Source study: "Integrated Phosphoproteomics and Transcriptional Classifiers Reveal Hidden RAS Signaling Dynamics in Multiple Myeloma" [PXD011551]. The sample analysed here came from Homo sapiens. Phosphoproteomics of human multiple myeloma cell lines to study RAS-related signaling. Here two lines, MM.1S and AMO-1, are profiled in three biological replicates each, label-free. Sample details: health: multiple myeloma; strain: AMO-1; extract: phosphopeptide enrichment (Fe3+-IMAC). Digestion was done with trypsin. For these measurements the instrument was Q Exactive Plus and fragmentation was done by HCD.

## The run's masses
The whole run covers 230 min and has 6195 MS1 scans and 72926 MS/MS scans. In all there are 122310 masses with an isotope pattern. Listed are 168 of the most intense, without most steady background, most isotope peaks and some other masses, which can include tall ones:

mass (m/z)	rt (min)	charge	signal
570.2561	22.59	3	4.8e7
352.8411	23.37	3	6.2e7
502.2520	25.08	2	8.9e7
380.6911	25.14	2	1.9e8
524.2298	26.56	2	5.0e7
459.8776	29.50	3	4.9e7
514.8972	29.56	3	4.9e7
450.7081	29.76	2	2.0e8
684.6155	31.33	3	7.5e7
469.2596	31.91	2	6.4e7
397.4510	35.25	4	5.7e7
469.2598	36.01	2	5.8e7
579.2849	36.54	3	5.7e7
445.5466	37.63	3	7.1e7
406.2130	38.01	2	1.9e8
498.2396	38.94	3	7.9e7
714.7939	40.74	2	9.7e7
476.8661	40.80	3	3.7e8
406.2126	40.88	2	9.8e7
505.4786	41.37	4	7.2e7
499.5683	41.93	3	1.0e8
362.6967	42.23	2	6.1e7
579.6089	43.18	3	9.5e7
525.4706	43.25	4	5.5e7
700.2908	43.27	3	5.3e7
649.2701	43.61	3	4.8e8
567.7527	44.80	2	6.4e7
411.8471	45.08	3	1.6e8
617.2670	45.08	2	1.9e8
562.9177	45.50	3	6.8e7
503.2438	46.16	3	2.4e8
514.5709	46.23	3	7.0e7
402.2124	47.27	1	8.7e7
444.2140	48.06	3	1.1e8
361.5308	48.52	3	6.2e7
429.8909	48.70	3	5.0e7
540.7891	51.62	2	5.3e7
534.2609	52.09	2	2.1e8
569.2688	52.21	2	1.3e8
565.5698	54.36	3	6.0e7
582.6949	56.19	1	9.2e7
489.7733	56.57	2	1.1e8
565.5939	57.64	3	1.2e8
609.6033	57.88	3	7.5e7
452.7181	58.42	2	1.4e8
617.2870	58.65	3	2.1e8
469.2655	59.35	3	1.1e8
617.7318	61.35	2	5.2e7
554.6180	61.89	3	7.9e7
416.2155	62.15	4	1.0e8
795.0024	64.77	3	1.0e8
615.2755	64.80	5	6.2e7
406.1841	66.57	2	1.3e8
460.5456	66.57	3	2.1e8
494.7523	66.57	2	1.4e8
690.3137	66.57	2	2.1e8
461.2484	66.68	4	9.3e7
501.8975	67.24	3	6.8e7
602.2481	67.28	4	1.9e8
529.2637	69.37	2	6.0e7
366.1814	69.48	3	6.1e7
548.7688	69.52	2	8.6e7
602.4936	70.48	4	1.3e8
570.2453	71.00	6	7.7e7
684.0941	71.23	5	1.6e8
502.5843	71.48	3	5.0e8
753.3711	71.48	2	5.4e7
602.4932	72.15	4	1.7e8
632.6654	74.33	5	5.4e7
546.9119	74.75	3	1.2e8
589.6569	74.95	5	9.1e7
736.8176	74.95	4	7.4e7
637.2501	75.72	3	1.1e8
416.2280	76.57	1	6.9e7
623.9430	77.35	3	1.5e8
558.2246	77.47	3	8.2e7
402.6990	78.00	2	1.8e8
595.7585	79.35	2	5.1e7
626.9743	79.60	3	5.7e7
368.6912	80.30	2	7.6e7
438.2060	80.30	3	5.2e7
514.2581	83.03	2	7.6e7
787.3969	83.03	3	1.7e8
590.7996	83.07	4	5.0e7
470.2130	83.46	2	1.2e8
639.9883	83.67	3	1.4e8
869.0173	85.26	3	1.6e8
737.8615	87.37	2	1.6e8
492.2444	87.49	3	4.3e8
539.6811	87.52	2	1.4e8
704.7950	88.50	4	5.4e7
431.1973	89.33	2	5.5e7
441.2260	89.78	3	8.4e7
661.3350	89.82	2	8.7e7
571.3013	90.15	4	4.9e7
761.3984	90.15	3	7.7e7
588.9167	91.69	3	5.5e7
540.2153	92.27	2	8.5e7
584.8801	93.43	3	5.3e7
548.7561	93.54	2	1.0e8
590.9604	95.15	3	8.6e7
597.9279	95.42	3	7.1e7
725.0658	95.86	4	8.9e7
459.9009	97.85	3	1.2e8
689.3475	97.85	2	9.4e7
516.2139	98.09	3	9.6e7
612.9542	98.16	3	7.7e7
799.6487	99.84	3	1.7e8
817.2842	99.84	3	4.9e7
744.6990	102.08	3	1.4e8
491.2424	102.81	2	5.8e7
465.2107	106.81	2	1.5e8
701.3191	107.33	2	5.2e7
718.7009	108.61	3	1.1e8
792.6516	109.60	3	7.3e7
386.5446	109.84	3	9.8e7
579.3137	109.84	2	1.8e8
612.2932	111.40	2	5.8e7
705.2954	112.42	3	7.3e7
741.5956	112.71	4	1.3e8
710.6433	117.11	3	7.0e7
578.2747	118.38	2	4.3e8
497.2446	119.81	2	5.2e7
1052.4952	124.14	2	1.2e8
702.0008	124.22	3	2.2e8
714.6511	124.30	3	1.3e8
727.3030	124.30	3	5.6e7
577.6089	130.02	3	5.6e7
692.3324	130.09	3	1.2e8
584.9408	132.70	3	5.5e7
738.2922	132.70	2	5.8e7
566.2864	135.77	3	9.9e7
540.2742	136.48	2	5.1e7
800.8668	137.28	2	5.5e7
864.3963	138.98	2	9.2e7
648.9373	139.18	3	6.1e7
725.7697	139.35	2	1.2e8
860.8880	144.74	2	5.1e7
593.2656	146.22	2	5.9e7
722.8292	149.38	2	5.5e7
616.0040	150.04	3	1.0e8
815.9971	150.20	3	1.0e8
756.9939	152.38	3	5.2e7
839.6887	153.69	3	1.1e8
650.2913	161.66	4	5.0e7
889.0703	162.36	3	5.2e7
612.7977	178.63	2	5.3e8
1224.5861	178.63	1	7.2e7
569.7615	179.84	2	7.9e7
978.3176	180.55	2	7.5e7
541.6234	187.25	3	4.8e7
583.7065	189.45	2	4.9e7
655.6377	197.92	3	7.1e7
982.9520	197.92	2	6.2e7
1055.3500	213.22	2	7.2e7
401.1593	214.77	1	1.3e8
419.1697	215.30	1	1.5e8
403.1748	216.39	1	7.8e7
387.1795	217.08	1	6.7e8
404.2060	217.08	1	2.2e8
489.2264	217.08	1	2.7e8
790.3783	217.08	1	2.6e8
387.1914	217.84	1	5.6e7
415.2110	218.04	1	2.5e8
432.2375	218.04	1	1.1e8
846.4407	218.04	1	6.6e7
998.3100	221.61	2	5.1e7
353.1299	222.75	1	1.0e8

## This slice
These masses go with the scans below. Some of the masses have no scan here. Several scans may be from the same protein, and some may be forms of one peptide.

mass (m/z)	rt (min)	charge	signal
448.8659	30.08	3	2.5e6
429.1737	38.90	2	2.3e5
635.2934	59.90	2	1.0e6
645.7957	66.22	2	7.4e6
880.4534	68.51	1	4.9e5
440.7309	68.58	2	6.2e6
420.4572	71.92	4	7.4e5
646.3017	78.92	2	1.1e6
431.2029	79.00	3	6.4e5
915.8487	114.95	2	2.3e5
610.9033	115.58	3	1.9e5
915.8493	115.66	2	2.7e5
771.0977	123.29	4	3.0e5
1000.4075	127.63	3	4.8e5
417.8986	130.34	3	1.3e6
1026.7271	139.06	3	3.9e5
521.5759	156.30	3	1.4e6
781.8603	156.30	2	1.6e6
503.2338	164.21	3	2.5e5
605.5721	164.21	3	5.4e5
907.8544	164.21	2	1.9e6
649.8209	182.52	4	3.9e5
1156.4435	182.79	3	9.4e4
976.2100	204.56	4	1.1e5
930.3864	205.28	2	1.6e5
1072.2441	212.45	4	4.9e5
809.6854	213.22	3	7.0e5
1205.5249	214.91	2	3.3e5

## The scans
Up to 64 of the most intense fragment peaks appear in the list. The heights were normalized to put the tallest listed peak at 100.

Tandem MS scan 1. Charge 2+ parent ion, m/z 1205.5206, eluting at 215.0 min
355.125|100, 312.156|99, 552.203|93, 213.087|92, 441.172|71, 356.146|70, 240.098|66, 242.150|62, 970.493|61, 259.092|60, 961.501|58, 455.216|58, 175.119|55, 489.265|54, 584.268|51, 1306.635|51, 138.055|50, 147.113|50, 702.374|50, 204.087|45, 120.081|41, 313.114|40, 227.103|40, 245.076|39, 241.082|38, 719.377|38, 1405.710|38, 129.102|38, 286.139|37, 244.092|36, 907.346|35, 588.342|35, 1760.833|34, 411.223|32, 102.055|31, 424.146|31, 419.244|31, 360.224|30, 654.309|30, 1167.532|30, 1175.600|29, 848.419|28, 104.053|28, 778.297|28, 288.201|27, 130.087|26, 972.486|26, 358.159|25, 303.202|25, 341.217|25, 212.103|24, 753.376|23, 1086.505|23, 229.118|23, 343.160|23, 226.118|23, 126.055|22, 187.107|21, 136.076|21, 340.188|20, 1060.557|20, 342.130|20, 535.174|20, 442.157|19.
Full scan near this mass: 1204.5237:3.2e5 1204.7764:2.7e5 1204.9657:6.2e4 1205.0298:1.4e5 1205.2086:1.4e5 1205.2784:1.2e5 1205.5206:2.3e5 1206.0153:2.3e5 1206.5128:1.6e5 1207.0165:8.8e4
Leading candidate: [-17.0265]-QQDS[+79.9663]QPEEVMDVLEMVENVK [90%]
Assigned peaks: immonium E = 102.055, immonium M = 104.053, y1-H2O = 129.102, y1-NH3 = 130.087, y1 = 147.113, a2 = 212.103, b2 = 240.098, int. VEN = 343.160, b3 = 355.125, int. PEE = 356.146, int. EEV = 358.159, y3 = 360.224, b4-H3PO4 = 424.146, int. PEEV = 455.216, y4 = 489.265, b5-H3PO4 = 552.203, y5 = 588.342, y6 = 719.377, b7-H3PO4 = 778.297, y7 = 848.419, b8-H3PO4 = 907.346, y8 = 961.501, y9 = 1060.557, y10 = 1175.600, y11 = 1306.635, y12 = 1405.710, y15 = 1760.833

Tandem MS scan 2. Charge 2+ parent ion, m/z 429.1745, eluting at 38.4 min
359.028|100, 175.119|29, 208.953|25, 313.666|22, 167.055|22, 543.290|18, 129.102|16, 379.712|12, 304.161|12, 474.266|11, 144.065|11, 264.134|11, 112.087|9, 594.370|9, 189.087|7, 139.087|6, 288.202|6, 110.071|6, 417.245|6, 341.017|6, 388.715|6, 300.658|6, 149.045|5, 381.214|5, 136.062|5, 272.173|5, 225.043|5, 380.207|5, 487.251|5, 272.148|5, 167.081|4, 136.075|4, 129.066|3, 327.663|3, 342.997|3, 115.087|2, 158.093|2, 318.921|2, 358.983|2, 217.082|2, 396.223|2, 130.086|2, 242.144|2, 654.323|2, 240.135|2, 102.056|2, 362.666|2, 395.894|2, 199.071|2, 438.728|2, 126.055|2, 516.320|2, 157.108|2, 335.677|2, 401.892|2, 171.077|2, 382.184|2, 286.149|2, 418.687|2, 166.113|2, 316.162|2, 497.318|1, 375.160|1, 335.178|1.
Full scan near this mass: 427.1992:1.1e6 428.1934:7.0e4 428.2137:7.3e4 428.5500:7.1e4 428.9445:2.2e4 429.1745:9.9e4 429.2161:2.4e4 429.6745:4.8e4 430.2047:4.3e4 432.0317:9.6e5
Leading candidate: DTS[+79.9663]GLER [99%]
Assigned peaks: immonium E = 102.056, immonium R-NH3 = 112.087, y1-H2O = 157.108, y1-NH3 = 158.093, y1 = 175.119, a2 = 189.087, b2-H2O = 199.071, b2 = 217.082, y5-H3PO4^2 = 272.148, y2-H2O = 286.149, y2 = 304.161, y3 = 417.245, y4 = 474.266, y5-H3PO4 = 543.290

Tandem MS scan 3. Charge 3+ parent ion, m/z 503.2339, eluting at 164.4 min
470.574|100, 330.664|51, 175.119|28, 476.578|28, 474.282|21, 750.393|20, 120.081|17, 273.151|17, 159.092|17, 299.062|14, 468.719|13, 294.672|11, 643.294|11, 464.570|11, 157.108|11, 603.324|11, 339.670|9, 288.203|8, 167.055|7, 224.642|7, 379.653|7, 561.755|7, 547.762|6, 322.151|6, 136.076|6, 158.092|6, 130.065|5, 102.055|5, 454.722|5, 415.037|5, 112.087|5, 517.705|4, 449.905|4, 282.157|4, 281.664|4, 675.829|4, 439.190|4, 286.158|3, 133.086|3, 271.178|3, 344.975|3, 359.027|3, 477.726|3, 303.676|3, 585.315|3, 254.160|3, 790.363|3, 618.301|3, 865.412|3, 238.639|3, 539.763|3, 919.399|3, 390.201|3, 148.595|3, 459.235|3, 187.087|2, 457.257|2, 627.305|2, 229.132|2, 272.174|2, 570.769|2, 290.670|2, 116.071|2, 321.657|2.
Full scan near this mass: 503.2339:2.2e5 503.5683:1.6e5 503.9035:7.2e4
Leading candidate: RRYS[+79.9663]DFEWLR [99%]
Assigned peaks: immonium E = 102.055, immonium R-NH3 = 112.087, immonium F = 120.081, immonium Y = 136.076, b2-NH3^2 = 148.595, b2^2 = 157.108, y1-NH3 = 158.092, immonium W = 159.092, y1 = 175.119, y3-NH3^2 = 229.132, b3^2 = 238.639, y2-NH3 = 271.178, b4-H3PO4^2 = 273.151, y2 = 288.203, b5-H3PO4^2 = 330.664, b5^2 = 379.653, y3-NH3 = 457.257, b7-H3PO4^2 = 468.719, p-H3PO4^3 = 470.574, y3 = 474.282, b7^2 = 517.705, b8-H3PO4^2 = 561.755, y4-H2O = 585.315, y4 = 603.324, b9-H3PO4^2 = 618.301, y9-H3PO4^2 = 627.305, y5 = 750.393, y6 = 865.412

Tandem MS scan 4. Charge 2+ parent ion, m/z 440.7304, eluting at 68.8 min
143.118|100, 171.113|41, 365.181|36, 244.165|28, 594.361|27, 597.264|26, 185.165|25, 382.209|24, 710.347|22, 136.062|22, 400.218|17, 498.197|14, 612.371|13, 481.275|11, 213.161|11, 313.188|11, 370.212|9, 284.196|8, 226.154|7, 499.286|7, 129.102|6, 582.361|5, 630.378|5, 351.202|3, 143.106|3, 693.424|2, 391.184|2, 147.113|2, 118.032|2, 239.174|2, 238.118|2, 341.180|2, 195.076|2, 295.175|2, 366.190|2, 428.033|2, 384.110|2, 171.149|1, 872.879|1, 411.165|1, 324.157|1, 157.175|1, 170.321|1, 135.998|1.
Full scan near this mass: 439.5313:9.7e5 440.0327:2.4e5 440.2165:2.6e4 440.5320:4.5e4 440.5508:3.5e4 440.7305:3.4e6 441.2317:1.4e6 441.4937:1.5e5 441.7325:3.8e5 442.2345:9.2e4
Leading candidate: AVIVSS[+79.9663]PK [99%]
Assigned peaks: y1-H2O = 129.102, a2 = 143.118, y1 = 147.113, b2 = 171.113, int. VI-CO = 185.165, int. VI = 213.161, y2-H2O = 226.154, y2 = 244.165, b3 = 284.196, y3-H3PO4 = 313.188, y4-H3PO4 = 400.218, y3 = 411.165, y4 = 498.197, y5-H3PO4 = 499.286, y5 = 597.264, y6-H3PO4 = 612.371, y6 = 710.347

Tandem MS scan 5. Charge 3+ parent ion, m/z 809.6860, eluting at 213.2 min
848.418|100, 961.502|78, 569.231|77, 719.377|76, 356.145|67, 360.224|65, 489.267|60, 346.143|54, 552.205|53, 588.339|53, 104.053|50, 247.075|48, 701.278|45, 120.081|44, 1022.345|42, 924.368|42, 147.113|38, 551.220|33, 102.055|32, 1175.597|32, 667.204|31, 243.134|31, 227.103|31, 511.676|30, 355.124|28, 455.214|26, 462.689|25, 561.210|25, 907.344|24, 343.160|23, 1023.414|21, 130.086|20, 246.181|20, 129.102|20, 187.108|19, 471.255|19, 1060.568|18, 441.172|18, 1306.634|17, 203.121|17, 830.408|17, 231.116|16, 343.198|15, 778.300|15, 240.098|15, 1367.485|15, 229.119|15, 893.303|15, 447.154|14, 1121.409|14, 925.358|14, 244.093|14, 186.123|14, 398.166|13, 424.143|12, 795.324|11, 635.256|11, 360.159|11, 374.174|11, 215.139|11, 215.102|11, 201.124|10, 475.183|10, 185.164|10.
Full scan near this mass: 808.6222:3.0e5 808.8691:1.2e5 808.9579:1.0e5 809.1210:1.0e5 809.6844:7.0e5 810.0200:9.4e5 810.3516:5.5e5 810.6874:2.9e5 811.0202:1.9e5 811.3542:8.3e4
Against scan 1, the neutral mass is about 17.01 Da heavier. The peaks in common include scan 1's y4, y5, y6, y7, y8, y9, y10 and y11.
Leading candidate: QQDS[+79.9663]QPEEVMDVLEMVENVK [99%]
Assigned peaks: immonium E = 102.055, immonium M = 104.053, y1-H2O = 129.102, y1-NH3 = 130.086, y1 = 147.113, int. DV-CO = 187.108, int. EV-CO = 201.124, int. VM-CO = 203.121, int. DV = 215.102, int. LE-CO = 215.139, int. PE = 227.103, int. EV = 229.119, int. VM = 231.116, b2-NH3 = 240.098, int. LE = 243.134, int. QD = 244.093, y2 = 246.181, int. MD = 247.075, int. VEN = 343.160, y3-NH3 = 343.198, int. VMD = 346.143, b3-NH3 = 355.124, int. PEE = 356.145, int. EVM = 360.159, y3 = 360.224, int. LEM = 374.174, b4-H3PO4 = 441.172, int. PEEV = 455.214, y4-H2O = 471.255, int. EVMD = 475.183, y4 = 489.267, b5-H3PO4 = 569.231, y5 = 588.339, b5 = 667.204, int. PEEVMD = 701.278, y6 = 719.377, b7-H3PO4 = 795.324, y7-H2O = 830.408, y7 = 848.418, b7 = 893.303, b8-H3PO4 = 924.368, y8 = 961.502, b8 = 1022.345, y9 = 1060.568, b9 = 1121.409, y10 = 1175.597, y11 = 1306.634, b11 = 1367.485

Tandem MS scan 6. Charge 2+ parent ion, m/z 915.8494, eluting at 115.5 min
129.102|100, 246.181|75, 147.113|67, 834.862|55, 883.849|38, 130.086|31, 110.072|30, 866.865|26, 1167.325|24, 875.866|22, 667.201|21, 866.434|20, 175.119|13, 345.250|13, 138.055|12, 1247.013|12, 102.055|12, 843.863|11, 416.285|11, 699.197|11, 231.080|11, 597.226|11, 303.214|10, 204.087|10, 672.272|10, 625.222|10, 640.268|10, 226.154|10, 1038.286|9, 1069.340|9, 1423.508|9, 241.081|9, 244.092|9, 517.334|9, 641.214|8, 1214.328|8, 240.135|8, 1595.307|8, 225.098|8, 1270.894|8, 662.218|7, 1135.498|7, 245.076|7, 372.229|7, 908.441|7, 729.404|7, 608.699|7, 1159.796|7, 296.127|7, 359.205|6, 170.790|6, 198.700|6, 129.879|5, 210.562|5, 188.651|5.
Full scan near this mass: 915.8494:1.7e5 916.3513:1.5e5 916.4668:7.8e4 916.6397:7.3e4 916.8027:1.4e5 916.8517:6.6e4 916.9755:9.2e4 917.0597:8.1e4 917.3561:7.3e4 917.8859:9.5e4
Leading candidate: [+42.0106]-SDQDHS[+79.9663]MDEM[+15.9949]TAVVK [99%]
Assigned peaks: a1 = 102.055, immonium H = 110.072, y1-H2O = 129.102, y1-NH3 = 130.086, y1 = 147.113, int. DQ = 244.092, b2 = 245.076, y2 = 246.181, y3 = 345.250, y4 = 416.285, y5 = 517.334, a5 = 597.226, b10-H3PO4^2 = 608.699, b5 = 625.222, y11-CH4SO^2 = 640.268, y11^2 = 672.272, b11-H2O^2 = 699.197, p-H3PO4^2 = 866.865, p-CH4SO^2 = 883.849, y8 = 908.441, b8 = 1038.286, b9 = 1167.325

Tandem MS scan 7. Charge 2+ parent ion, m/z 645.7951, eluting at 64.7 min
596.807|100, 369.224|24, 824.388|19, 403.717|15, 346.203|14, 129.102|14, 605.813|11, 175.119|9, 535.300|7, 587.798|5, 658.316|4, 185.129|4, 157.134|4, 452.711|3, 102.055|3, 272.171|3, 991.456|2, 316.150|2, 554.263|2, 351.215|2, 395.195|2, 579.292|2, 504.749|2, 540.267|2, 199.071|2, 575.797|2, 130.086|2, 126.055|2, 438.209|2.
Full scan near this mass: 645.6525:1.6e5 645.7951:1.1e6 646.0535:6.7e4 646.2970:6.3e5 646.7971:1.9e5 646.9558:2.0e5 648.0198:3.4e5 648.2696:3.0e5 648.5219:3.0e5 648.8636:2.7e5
Leading candidate: LASDDRPS[+79.9663]PPR [99%]
Assigned peaks: a2 = 157.134, y1 = 175.119, b2 = 185.129, y2 = 272.171, y6-H3PO4^2 = 346.203, y3-H2O = 351.215, y3 = 369.224, y6^2 = 395.195, y7-H3PO4^2 = 403.717, y9-H3PO4^2 = 504.749, y5-H3PO4 = 535.300, y10-H3PO4^2 = 540.267, p-H3PO4^2 = 596.807, b6 = 658.316, b8-H3PO4 = 824.388

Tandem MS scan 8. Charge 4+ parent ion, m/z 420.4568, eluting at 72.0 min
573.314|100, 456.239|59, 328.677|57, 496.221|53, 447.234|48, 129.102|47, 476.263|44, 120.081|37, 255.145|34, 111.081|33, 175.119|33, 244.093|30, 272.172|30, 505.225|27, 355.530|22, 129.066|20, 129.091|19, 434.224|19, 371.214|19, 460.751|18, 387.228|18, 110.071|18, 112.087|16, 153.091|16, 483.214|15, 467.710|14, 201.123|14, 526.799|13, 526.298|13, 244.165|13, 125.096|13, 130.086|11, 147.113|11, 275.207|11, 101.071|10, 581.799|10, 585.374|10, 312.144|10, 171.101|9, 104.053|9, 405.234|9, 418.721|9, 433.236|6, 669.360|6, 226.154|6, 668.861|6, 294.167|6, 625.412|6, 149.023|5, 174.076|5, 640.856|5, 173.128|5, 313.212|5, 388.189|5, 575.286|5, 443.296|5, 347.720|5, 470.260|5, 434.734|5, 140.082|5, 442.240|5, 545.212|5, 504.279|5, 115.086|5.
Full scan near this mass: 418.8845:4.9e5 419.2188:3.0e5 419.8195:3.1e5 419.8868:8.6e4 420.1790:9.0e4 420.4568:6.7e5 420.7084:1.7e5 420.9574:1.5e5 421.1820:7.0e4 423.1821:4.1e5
Leading candidate: RHRHS[+79.9663]PTGPPGFPR [98%]
Assigned peaks: immonium H = 110.071, immonium R-NH3 = 112.087, immonium F = 120.081, y1 = 175.119, y2-NH3 = 255.145, y2 = 272.172, b2 = 294.167, b5-H3PO4^2 = 328.677, b8-H3PO4^2 = 456.239, b7-H2O^2 = 467.710, y4 = 476.263, b8-H2O^2 = 496.221, b8^2 = 505.225, y5 = 573.314, b11-H3PO4^2 = 581.799

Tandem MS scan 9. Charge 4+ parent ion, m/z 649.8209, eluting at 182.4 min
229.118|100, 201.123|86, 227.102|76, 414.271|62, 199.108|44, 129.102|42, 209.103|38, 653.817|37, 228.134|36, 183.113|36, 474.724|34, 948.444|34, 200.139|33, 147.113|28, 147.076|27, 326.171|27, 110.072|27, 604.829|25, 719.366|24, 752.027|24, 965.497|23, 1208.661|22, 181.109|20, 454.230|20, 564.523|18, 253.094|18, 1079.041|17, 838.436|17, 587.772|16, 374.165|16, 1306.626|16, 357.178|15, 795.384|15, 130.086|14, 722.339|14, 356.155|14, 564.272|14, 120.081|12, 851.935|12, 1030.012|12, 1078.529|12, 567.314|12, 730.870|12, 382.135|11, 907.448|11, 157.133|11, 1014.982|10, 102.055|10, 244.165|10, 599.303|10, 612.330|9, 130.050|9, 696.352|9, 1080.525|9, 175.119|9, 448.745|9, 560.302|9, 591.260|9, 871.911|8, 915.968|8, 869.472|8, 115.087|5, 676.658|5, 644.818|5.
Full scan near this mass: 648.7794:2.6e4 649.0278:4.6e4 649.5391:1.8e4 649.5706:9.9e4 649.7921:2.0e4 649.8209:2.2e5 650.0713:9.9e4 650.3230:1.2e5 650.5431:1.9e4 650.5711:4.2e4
Leading candidate: IDLPEVQIEHDPELEKES[+79.9663]PGLK isolated at M+1 [99%]
Assigned peaks: immonium E = 102.055, immonium H = 110.072, y1-H2O = 129.102, y1-NH3 = 130.086, y1 = 147.113, int. PE-CO = 199.108, int. VQ-CO = 200.139, a2 = 201.123, int. PE = 227.102, int. VQ = 228.134, b2 = 229.118, int. HD = 253.094, int. DLP = 326.171, int. EVQ = 357.178, int. EHD = 382.135, y4 = 414.271, int. PEVQ = 454.230, y19^4 = 564.272, y19^4+i = 564.523, int. PEVQI = 567.314, y11-H3PO4^2 = 604.829, y6-H3PO4 = 612.330, y11-H2O^2 = 644.818, y11^2 = 653.817, y17^3 = 676.658, int. PEVQIE = 696.352, y13-H3PO4^2 = 730.870, y19^3 = 752.027, y15-H3PO4^2 = 851.935, y8-H3PO4 = 869.472, y16-H3PO4^2 = 915.968, y17-H3PO4^2 = 965.497, y18-H3PO4^2 = 1030.012, y9 = 1080.525, y11-H3PO4 = 1208.661, y11 = 1306.626

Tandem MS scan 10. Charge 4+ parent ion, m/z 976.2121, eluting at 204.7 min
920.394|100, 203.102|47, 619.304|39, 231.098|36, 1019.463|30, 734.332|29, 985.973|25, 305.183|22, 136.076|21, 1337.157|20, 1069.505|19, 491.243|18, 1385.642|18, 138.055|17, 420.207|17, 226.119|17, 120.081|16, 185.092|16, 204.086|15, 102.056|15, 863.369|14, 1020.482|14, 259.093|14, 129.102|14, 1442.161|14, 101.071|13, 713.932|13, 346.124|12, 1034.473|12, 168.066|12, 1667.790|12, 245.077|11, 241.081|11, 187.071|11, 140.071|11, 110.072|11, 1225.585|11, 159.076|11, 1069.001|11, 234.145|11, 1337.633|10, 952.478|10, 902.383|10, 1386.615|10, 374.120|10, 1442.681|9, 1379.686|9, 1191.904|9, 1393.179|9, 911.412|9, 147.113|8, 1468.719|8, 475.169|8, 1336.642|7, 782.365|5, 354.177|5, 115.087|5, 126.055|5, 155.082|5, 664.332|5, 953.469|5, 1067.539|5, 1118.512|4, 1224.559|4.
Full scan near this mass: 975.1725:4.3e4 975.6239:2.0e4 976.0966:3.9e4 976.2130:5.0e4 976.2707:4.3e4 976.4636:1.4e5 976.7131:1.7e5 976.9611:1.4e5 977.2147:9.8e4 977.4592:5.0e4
Leading candidate: TEDEEFLIQHLLQAPS[+79.9663]PPRTSGADGLVGEDGAADASK [98%]
Assigned peaks: immonium Q = 101.071, immonium E = 102.056, immonium H = 110.072, immonium F = 120.081, y1-H2O = 129.102, y1 = 147.113, int. AS = 159.076, int. AD = 187.071, a2 = 203.102, b2 = 231.098, y2 = 234.145, int. EE-H2O = 241.081, int. ED = 245.077, int. EE = 259.093, y3 = 305.183, b3 = 346.124, int. EDE = 374.120, y4 = 420.207, b4 = 475.169, y5 = 491.243, y7 = 619.304, y8 = 734.332, y9 = 863.369, y10-H2O = 902.383, y10 = 920.394, y21^2 = 985.973, y11 = 1019.463, y22-H3PO4^2 = 1020.482, y23-H3PO4^2 = 1069.001, y23-H3PO4^2+i = 1069.505, y35^3 = 1224.559, b25-H3PO4^2 = 1336.642, b11-H2O = 1337.633, b25^2 = 1385.642, b26-H3PO4^2 = 1393.179, b26^2 = 1442.161, b12 = 1468.719

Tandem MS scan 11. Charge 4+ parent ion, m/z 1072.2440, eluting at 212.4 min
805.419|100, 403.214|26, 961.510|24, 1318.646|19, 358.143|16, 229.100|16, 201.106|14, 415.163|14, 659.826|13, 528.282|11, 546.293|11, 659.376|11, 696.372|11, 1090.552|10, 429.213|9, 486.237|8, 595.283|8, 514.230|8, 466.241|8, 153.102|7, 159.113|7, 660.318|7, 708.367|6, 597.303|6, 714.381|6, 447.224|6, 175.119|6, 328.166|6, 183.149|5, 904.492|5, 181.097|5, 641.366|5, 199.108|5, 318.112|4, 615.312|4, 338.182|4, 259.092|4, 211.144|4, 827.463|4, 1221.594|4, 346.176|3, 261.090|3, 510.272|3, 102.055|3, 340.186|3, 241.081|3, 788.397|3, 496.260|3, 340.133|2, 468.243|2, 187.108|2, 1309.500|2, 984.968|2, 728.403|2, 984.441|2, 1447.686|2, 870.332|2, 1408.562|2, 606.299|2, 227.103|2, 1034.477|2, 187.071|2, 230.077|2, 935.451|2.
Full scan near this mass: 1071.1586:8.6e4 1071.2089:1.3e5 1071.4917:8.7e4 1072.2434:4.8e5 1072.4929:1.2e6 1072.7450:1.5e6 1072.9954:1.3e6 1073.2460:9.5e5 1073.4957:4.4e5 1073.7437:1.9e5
Leading candidate: SVPTFTVIPEGPRS[+79.9663]PS[+79.9663]PLMVVDNEEEPMEGVPLEQYR [30%]; alternatively SVPT[+79.9663]FTVIPEGPRSPS[+79.9663]PLMVVDNEEEPMEGVPLEQYR [15%]; alternatively SVPT[+79.9663]FTVIPEGPRS[+79.9663]PSPLMVVDNEEEPMEGVPLEQYR [15%]; alternatively SVPTFT[+79.9663]VIPEGPRSPS[+79.9663]PLMVVDNEEEPMEGVPLEQYR [10%]; alternatively something unlisted [30%]
The fragments leave the site open.
Assigned peaks (first sequence): immonium E = 102.055, a2 = 159.113, y1 = 175.119, int. PT-H2O = 181.097, int. IP-CO = 183.149, int. EG = 187.071, b2 = 187.108, int. PT = 199.108, int. PM-CO = 201.106, int. IP = 211.144, int. PE = 227.103, int. PM = 229.100, int. DN = 230.077, int. EE-H2O = 241.081, int. EE = 259.092, int. ME = 261.090, int. MEG = 318.112, y2 = 338.182, int. EPM-H2O = 340.133, int. IPE = 340.186, y5-NH3^2 = 346.176, int. EPM = 358.143, y6^2 = 403.214, int. PMEG = 415.163, int. PTFT = 447.224, y3 = 466.241, int. PLEQ = 468.243, int. PMEGV = 514.230, int. PTFTV = 546.293, y4 = 595.283, b6-H2O = 615.312, int. PTFTVI = 659.376, y11^2 = 659.826, y5 = 708.367, b7-H2O = 714.381, y6-NH3 = 788.397, y6 = 805.419, b8-H2O = 827.463, y7 = 904.492, y8 = 961.510, y9 = 1090.552, y10 = 1221.594, y11 = 1318.646, y12 = 1447.686

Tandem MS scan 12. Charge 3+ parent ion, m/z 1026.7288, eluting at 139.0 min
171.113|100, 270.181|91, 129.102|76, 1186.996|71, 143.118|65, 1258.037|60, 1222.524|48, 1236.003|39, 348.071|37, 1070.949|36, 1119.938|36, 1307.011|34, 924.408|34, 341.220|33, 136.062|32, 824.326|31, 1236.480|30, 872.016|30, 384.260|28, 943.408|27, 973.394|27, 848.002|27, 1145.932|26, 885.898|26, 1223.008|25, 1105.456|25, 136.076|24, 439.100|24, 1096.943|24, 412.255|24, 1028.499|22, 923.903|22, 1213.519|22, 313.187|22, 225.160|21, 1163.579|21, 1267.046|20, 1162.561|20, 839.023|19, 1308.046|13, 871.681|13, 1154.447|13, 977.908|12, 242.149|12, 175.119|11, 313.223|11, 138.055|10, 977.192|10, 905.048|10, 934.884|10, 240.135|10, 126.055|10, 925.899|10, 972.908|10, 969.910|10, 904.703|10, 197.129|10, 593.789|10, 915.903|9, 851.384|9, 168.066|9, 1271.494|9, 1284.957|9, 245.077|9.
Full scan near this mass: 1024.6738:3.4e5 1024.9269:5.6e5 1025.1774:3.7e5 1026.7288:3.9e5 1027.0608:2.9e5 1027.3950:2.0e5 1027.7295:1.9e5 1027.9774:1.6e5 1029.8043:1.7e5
Leading candidate: GLVAAYS[+79.9663]GES[+79.9663]DS[+79.9663]EEEQERGGPEREEK [75%]; alternatively GLVAAY[+79.9663]SGES[+79.9663]DS[+79.9663]EEEQERGGPEREEK [15%]; alternatively something unlisted [10%]
The fragments leave the site open.
Assigned peaks (first sequence): y1-H2O = 129.102, immonium Y = 136.076, a2 = 143.118, b2 = 171.113, int. VAA = 242.149, b3 = 270.181, a4 = 313.223, b4 = 341.220, a5 = 384.260, b5 = 412.255, y10^2 = 593.789, y14^2 = 851.384, y15-H3PO4^2 = 885.898, y15^2 = 934.884, y16-H3PO4^2 = 943.408, y19-H3PO4^2 = 1119.938, b21-H3PO4^2 = 1145.932, y21-H3PO4^2 = 1284.957

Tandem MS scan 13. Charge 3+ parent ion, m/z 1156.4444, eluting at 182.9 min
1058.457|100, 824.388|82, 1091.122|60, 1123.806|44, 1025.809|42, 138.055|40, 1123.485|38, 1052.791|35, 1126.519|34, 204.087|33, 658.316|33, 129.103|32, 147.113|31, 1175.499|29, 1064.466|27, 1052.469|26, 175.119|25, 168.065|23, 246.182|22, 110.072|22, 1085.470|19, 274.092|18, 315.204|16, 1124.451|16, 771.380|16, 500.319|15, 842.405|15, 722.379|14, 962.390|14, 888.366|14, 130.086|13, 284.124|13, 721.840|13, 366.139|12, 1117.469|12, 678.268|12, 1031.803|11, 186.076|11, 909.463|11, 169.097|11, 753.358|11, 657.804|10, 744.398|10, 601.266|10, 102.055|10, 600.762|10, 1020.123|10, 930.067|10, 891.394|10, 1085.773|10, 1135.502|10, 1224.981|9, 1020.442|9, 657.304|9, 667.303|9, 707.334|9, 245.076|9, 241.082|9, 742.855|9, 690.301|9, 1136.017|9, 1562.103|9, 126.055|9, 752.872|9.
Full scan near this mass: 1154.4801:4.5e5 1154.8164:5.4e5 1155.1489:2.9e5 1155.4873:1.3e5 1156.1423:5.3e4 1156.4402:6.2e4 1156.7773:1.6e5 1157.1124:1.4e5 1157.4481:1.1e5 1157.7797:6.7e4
Leading candidate: LASDDRPS[+79.9663]PPRGLVAAYS[+79.9663]GES[+79.9663]DS[+79.9663]EEEQER [30%]; alternatively LASDDRPS[+79.9663]PPRGLVAAY[+79.9663]SGES[+79.9663]DS[+79.9663]EEEQER [30%]; alternatively LASDDRPS[+79.9663]PPRGLVAAY[+79.9663]S[+79.9663]GESDS[+79.9663]EEEQER [25%]; alternatively something unlisted [15%]
The fragments leave the site open.
Assigned peaks (first sequence): immonium E = 102.055, y1 = 175.119, b6 = 658.316, y5 = 690.301, b13^2 = 721.840, b14-H3PO4^2 = 722.379, b14^2 = 771.380, b8-H3PO4 = 824.388, b16^2 = 842.405, y7-H3PO4 = 888.366

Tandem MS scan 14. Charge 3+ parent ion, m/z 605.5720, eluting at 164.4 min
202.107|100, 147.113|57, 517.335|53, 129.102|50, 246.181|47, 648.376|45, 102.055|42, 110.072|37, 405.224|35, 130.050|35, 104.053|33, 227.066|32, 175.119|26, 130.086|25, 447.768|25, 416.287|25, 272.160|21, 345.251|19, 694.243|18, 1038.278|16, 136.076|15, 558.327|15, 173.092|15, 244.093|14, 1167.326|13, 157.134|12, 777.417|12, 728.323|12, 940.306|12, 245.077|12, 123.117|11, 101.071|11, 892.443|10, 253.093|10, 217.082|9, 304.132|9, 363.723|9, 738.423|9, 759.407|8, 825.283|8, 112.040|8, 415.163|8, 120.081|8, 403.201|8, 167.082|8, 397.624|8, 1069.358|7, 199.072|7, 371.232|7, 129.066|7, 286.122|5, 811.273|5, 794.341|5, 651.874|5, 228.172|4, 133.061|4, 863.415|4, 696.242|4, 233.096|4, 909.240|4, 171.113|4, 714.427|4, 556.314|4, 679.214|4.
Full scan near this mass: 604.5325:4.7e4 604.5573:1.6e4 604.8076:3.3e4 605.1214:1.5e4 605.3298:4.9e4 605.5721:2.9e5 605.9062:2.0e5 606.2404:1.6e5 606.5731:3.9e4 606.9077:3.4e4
Compared with scan 6, this peptide measures about 15.99 Da lighter. Recurring here: that scan's b2, b8, b9, y1, y2, y3, y4 and y5. Moved by the same mass: scan 6's y8 to 892.443.
Leading candidate: [+42.0106]-SDQDHS[+79.9663]MDEMTAVVK [95%]
Assigned peaks: immonium Q = 101.071, a1 = 102.055, immonium M = 104.053, immonium H = 110.072, y1-H2O = 129.102, b1 = 130.050, y1-NH3 = 130.086, y1 = 147.113, int. AV = 171.113, int. TA = 173.092, a2 = 217.082, b2-H2O = 227.066, y2-H2O = 228.172, int. MT = 233.096, int. DQ = 244.093, b2 = 245.077, y2 = 246.181, int. DH = 253.093, int. TAV = 272.160, int. MTA-H2O = 286.122, int. MTA = 304.132, y3 = 345.251, int. TAVV = 371.232, int. MTAV = 403.201, y4 = 416.287, y5 = 517.335, y6 = 648.376, b6-H3PO4 = 694.243, y7-H2O = 759.407, y7 = 777.417, y14-H3PO4^2 = 794.341, b7-H3PO4 = 825.283, y8 = 892.443, b8-H3PO4 = 940.306, b8 = 1038.278, b9-H3PO4 = 1069.358, b9 = 1167.326

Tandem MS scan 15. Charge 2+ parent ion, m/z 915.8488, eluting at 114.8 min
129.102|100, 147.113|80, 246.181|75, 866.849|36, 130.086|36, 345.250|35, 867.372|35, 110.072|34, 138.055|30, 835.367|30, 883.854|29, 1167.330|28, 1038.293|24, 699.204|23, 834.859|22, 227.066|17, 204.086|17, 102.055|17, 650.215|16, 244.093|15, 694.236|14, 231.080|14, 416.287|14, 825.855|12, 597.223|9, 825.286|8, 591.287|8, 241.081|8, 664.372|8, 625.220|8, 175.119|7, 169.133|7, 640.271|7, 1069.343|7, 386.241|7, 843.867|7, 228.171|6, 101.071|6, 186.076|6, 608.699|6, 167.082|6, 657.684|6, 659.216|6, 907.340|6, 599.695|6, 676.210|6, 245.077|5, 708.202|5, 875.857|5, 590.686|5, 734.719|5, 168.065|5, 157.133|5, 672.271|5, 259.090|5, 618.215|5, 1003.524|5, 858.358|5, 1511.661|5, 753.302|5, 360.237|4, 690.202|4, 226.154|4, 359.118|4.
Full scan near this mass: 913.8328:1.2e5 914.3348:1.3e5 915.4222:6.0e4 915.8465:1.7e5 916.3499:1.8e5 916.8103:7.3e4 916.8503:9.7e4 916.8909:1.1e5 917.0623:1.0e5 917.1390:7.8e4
The same precursor as scan 6. Shared peaks include scan 6's b5, b8, b9, y1, y2, y3, y4 and y11^2.
Leading candidate: [+42.0106]-SDQDHS[+79.9663]MDEM[+15.9949]TAVVK [99%]
Assigned peaks: immonium Q = 101.071, a1 = 102.055, immonium H = 110.072, y1-H2O = 129.102, y1-NH3 = 130.086, y1 = 147.113, b2-H2O = 227.066, y2-H2O = 228.171, int. DQ = 244.093, b2 = 245.077, y2 = 246.181, y3 = 345.250, int. DQD = 359.118, y4 = 416.287, a5 = 597.223, b10-H3PO4^2 = 608.699, b5 = 625.220, y11-CH4SO^2 = 640.271, b10^2 = 657.684, b11-H3PO4^2 = 659.216, y6 = 664.372, y11^2 = 672.271, b6-H3PO4 = 694.236, b11-H2O^2 = 699.204, b11^2 = 708.202, b12-H2O^2 = 734.719, b7-H3PO4 = 825.286, p-CH4SO^2 = 883.854, p-NH3^2 = 907.340, b8 = 1038.293, b9-H3PO4 = 1069.343, b9 = 1167.330

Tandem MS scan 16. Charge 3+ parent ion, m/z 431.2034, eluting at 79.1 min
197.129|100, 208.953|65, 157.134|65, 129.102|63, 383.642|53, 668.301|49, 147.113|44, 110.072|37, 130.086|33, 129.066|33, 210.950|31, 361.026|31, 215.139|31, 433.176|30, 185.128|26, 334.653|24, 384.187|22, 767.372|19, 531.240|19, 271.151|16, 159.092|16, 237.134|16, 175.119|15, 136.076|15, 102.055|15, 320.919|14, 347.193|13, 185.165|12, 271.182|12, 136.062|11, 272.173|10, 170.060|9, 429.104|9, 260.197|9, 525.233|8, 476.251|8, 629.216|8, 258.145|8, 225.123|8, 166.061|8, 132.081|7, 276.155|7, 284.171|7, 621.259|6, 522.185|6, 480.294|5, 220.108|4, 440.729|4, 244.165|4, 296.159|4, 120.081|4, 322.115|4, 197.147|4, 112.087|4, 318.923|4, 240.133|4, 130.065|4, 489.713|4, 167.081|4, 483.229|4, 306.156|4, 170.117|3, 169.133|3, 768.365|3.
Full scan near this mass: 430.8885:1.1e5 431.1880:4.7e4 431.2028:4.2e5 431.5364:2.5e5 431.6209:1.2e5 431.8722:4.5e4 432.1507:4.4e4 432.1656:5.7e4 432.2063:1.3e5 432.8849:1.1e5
Leading candidate: EIAIVHS[+79.9663]DAEK [99%]
Assigned peaks: a1 = 102.055, immonium H = 110.072, y1-H2O = 129.102, y1-NH3 = 130.086, y1 = 147.113, a2 = 215.139, b2-H2O = 225.123, y2-H2O = 258.145, y2 = 276.155, b3-H2O = 296.159, y6-H3PO4^2 = 334.653, y3 = 347.193, y6^2 = 383.642, y7-H3PO4^2 = 384.187, y7^2 = 433.176, y8-H3PO4^2 = 440.729, y9-H3PO4^2 = 476.251, y8^2 = 489.713, y9^2 = 525.233, y5-H3PO4 = 531.240, y5 = 629.216, y6-H3PO4 = 668.301, y7-H3PO4 = 767.372

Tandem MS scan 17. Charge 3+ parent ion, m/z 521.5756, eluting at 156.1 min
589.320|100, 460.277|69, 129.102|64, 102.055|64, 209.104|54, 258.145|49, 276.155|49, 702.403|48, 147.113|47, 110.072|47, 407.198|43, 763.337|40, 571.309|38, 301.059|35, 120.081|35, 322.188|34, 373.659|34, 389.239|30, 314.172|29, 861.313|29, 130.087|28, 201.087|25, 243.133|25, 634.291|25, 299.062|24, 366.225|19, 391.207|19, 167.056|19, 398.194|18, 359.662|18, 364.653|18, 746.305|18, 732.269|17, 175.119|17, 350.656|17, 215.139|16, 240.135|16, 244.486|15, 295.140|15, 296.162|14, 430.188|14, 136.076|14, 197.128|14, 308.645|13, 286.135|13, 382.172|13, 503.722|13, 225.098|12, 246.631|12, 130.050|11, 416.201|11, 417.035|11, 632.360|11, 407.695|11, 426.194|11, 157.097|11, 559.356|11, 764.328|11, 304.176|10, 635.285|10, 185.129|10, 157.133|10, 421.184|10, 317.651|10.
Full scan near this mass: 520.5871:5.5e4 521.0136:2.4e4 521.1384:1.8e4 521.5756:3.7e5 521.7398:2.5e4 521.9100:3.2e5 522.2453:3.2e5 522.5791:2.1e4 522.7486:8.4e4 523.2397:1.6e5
Leading candidate: AHLS[+79.9663]ENELEALEK [99%]
Assigned peaks: immonium E = 102.055, immonium H = 110.072, y1-H2O = 129.102, y1-NH3 = 130.087, y1 = 147.113, int. AL-CO = 157.133, int. AL = 185.129, int. EA = 201.087, b2 = 209.104, int. EL-CO = 215.139, int. EL = 243.133, y2-H2O = 258.145, y2 = 276.155, int. LEA-H2O = 296.162, b3-H2O = 304.176, int. LEA = 314.172, b6-H3PO4^2 = 317.651, b3 = 322.188, b7-H3PO4^2 = 382.172, y3 = 389.239, b4-H3PO4 = 391.207, y4 = 460.277, y5-H2O = 571.309, y5 = 589.320, b6-H3PO4 = 634.291, b11-H2O^2 = 635.285, y6 = 702.403, b6 = 732.269, b7-H3PO4 = 763.337, b7 = 861.313

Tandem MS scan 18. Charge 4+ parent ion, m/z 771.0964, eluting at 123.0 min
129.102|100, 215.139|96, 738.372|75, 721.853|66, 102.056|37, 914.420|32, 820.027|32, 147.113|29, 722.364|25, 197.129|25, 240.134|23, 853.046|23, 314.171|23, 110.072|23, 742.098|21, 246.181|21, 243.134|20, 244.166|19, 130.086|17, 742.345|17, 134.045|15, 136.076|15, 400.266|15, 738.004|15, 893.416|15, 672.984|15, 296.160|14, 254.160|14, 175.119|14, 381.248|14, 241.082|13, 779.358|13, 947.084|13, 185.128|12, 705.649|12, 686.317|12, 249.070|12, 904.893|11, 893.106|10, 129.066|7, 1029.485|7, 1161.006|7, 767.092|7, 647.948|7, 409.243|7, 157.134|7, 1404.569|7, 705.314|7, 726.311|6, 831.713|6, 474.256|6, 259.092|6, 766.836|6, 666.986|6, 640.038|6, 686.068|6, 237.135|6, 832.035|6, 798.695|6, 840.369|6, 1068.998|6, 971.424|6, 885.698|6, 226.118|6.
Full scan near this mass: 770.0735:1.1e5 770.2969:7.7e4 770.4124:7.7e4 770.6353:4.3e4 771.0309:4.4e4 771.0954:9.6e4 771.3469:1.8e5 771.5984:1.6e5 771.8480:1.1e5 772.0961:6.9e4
Leading candidate: EIAIVHS[+79.9663]DAEKEQEEEEQKQEM[+15.9949]EVK [90%]
Assigned peaks: a1 = 102.056, immonium H = 110.072, y1-H2O = 129.102, y1-NH3 = 130.086, y1 = 147.113, a2 = 215.139, b2 = 243.134, y2 = 246.181, b3-H2O = 296.160, b3 = 314.171, b4-H2O = 409.243, p-NH3^4 = 766.836, p-NH3^4+i = 767.092, y6 = 779.358, y13^2 = 840.369, y21^3 = 885.698, y14^2 = 904.893, y23^3 = 947.084, y19-H3PO4^2 = 1161.006

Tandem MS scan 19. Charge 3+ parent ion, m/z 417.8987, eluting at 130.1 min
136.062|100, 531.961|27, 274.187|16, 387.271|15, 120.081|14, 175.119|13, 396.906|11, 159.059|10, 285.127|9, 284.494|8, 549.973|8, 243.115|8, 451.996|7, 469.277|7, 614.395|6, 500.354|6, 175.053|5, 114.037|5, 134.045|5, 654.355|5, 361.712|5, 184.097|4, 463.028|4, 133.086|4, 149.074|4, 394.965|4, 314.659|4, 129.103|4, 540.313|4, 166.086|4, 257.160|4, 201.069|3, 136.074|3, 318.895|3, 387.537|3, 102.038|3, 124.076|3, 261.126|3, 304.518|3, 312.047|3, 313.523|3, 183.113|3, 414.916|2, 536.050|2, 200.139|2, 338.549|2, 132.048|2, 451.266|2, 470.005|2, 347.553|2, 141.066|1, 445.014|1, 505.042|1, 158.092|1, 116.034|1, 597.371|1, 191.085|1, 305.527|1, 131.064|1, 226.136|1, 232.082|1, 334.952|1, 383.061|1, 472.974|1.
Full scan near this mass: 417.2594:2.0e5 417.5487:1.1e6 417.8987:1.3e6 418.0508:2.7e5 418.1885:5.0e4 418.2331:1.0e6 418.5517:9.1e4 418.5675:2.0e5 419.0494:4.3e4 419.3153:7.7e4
Leading candidate: KAIS[+79.9663]SANLLVR [60%]; alternatively KAISS[+79.9663]ANLLVR [40%]
The fragments leave the site open.
Assigned peaks (first sequence): y1-NH3 = 158.092, y1 = 175.119, b2-NH3 = 183.113, b2 = 200.139, y2-NH3 = 257.160, y2 = 274.187, y3 = 387.271, b5-H3PO4 = 469.277, y4 = 500.354, b6-H3PO4 = 540.313, y5-NH3 = 597.371, y5 = 614.395, b7-H3PO4 = 654.355

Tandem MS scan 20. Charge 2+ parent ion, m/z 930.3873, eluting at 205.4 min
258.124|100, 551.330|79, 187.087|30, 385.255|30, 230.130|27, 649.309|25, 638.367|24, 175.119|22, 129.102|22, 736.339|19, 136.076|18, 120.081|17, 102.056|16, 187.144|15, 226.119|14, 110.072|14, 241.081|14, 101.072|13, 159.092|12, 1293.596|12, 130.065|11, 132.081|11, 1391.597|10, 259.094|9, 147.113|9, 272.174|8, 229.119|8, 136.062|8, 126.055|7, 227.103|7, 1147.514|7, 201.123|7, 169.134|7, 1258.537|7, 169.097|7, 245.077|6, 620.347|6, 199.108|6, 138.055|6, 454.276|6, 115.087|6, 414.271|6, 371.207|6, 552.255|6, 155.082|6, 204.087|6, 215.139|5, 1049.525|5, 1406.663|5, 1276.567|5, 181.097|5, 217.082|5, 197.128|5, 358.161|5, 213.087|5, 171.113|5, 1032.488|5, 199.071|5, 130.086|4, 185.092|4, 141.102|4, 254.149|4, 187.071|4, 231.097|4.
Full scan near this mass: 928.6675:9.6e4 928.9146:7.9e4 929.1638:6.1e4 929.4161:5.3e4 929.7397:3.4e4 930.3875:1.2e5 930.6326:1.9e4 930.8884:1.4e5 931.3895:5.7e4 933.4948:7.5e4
Leading candidate: AWLDEDS[+79.9663]NLSPS[+79.9663]PLR [99%]
Assigned peaks: immonium E = 102.056, immonium W = 159.092, y1 = 175.119, int. SP = 185.092, int. LS = 201.123, int. DE-CO = 217.082, int. LD = 229.119, a2 = 230.130, int. DE = 245.077, b2 = 258.124, int. LDE = 358.161, b3 = 371.207, y3 = 385.255, y4-H3PO4 = 454.276, y5-H3PO4 = 551.330, y4 = 552.255, y6-H3PO4 = 638.367, y5 = 649.309, y6 = 736.339, y9-H3PO4 = 1032.488, y10-H3PO4 = 1147.514, y11-H3PO4 = 1276.567, y12-H3PO4 = 1391.597

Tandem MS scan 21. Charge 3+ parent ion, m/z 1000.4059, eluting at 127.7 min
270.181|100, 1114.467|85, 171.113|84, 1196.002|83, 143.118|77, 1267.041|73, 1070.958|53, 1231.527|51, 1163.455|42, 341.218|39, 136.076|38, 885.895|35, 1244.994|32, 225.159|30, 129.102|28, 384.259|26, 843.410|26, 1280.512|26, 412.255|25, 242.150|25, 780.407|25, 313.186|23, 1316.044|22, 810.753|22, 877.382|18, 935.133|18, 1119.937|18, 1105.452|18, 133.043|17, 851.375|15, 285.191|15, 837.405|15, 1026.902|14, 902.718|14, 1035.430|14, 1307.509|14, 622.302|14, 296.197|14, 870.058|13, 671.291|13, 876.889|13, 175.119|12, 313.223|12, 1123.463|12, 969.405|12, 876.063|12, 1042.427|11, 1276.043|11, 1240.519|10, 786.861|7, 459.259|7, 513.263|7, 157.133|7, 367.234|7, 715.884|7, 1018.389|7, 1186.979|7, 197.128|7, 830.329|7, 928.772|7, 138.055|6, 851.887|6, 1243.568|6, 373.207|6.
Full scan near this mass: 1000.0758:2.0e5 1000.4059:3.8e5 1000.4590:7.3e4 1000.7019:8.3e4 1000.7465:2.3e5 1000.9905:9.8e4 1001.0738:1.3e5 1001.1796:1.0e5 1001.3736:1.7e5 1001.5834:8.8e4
Leading candidate: GLVAAYSGES[+79.9663]DS[+79.9663]EEEQERGGPEREEK isolated at M+1 [90%]
Assigned peaks: y1-H2O = 129.102, immonium Y = 136.076, a2 = 143.118, b2 = 171.113, int. VAA = 242.150, b3 = 270.181, a4 = 313.223, b4 = 341.218, a5 = 384.259, b5 = 412.255, y13^2 = 786.861, y15-H3PO4^2 = 885.895, y17-H3PO4^2 = 1026.902, y19-H3PO4^2 = 1119.937, y20-H3PO4^2 = 1163.455, y21-H3PO4^2 = 1244.994, y22-H3PO4^2 = 1280.512

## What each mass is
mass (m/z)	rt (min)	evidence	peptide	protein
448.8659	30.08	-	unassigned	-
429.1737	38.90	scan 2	DTS[+79.9663]GLER	PNN
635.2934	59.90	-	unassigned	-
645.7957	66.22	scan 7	LASDDRPS[+79.9663]PPR	RBM10
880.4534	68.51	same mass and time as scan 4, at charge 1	AVIVSS[+79.9663]PK	ZNF638
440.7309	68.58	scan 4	AVIVSS[+79.9663]PK	ZNF638
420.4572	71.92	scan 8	RHRHS[+79.9663]PTGPPGFPR	RBM10
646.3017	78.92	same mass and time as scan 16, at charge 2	EIAIVHS[+79.9663]DAEK	PNN
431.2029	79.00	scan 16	EIAIVHS[+79.9663]DAEK	PNN
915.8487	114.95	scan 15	[+42.0106]-SDQDHS[+79.9663]MDEM[+15.9949]TAVVK	SP1
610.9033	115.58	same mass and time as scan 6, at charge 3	[+42.0106]-SDQDHS[+79.9663]MDEM[+15.9949]TAVVK	SP1
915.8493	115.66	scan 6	[+42.0106]-SDQDHS[+79.9663]MDEM[+15.9949]TAVVK	SP1
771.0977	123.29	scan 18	EIAIVHS[+79.9663]DAEKEQEEEEQKQEM[+15.9949]EVK	PNN
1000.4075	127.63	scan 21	GLVAAYSGES[+79.9663]DS[+79.9663]EEEQERGGPEREEK isolated at M+1	RBM10
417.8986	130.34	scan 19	KAIS[+79.9663]SANLLVR (site uncertain)	EML3
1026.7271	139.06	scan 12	GLVAAYS[+79.9663]GES[+79.9663]DS[+79.9663]EEEQERGGPEREEK (site uncertain)	RBM10
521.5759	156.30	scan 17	AHLS[+79.9663]ENELEALEK	RBM10
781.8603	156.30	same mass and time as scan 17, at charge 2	AHLS[+79.9663]ENELEALEK	RBM10
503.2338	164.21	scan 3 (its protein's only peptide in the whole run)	RRYS[+79.9663]DFEWLR	SNX3 (rests on one peptide)
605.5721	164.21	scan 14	[+42.0106]-SDQDHS[+79.9663]MDEMTAVVK	SP1
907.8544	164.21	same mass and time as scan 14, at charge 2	[+42.0106]-SDQDHS[+79.9663]MDEMTAVVK	SP1
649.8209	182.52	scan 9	IDLPEVQIEHDPELEKES[+79.9663]PGLK isolated at M+1	ZNF638
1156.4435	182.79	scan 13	LASDDRPS[+79.9663]PPRGLVAAYS[+79.9663]GES[+79.9663]DS[+79.9663]EEEQER (site uncertain)	RBM10
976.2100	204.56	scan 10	TEDEEFLIQHLLQAPS[+79.9663]PPRTSGADGLVGEDGAADASK	PRR12
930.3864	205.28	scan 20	AWLDEDS[+79.9663]NLSPS[+79.9663]PLR	INO80B
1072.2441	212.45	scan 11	SVPTFTVIPEGPRS[+79.9663]PS[+79.9663]PLMVVDNEEEPMEGVPLEQYR (only a guess)	INO80B, if the peptide is right
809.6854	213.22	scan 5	QQDS[+79.9663]QPEEVMDVLEMVENVK	PNN
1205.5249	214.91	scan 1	[-17.0265]-QQDS[+79.9663]QPEEVMDVLEMVENVK	PNN

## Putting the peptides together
- Scans 1, 2, 5, 16 and 18: 4 peptides of Pinin (PNN, Q9H307). These scans cover residues 341-365, 378-397 and 656-662 of its 717 residues.
- Scans 4 and 9: 2 peptides of Zinc finger protein 638 (ZNF638, Q14966). These scans cover residues 1083-1104 and 1396-1403 of its 1978 residues.
- Scans 7, 8, 12, 13, 17 and 21: 5 peptides of RNA-binding protein 10 (RBM10, P98175). These scans cover residues 85-98, 716-752 and 794-806 of its 930 residues.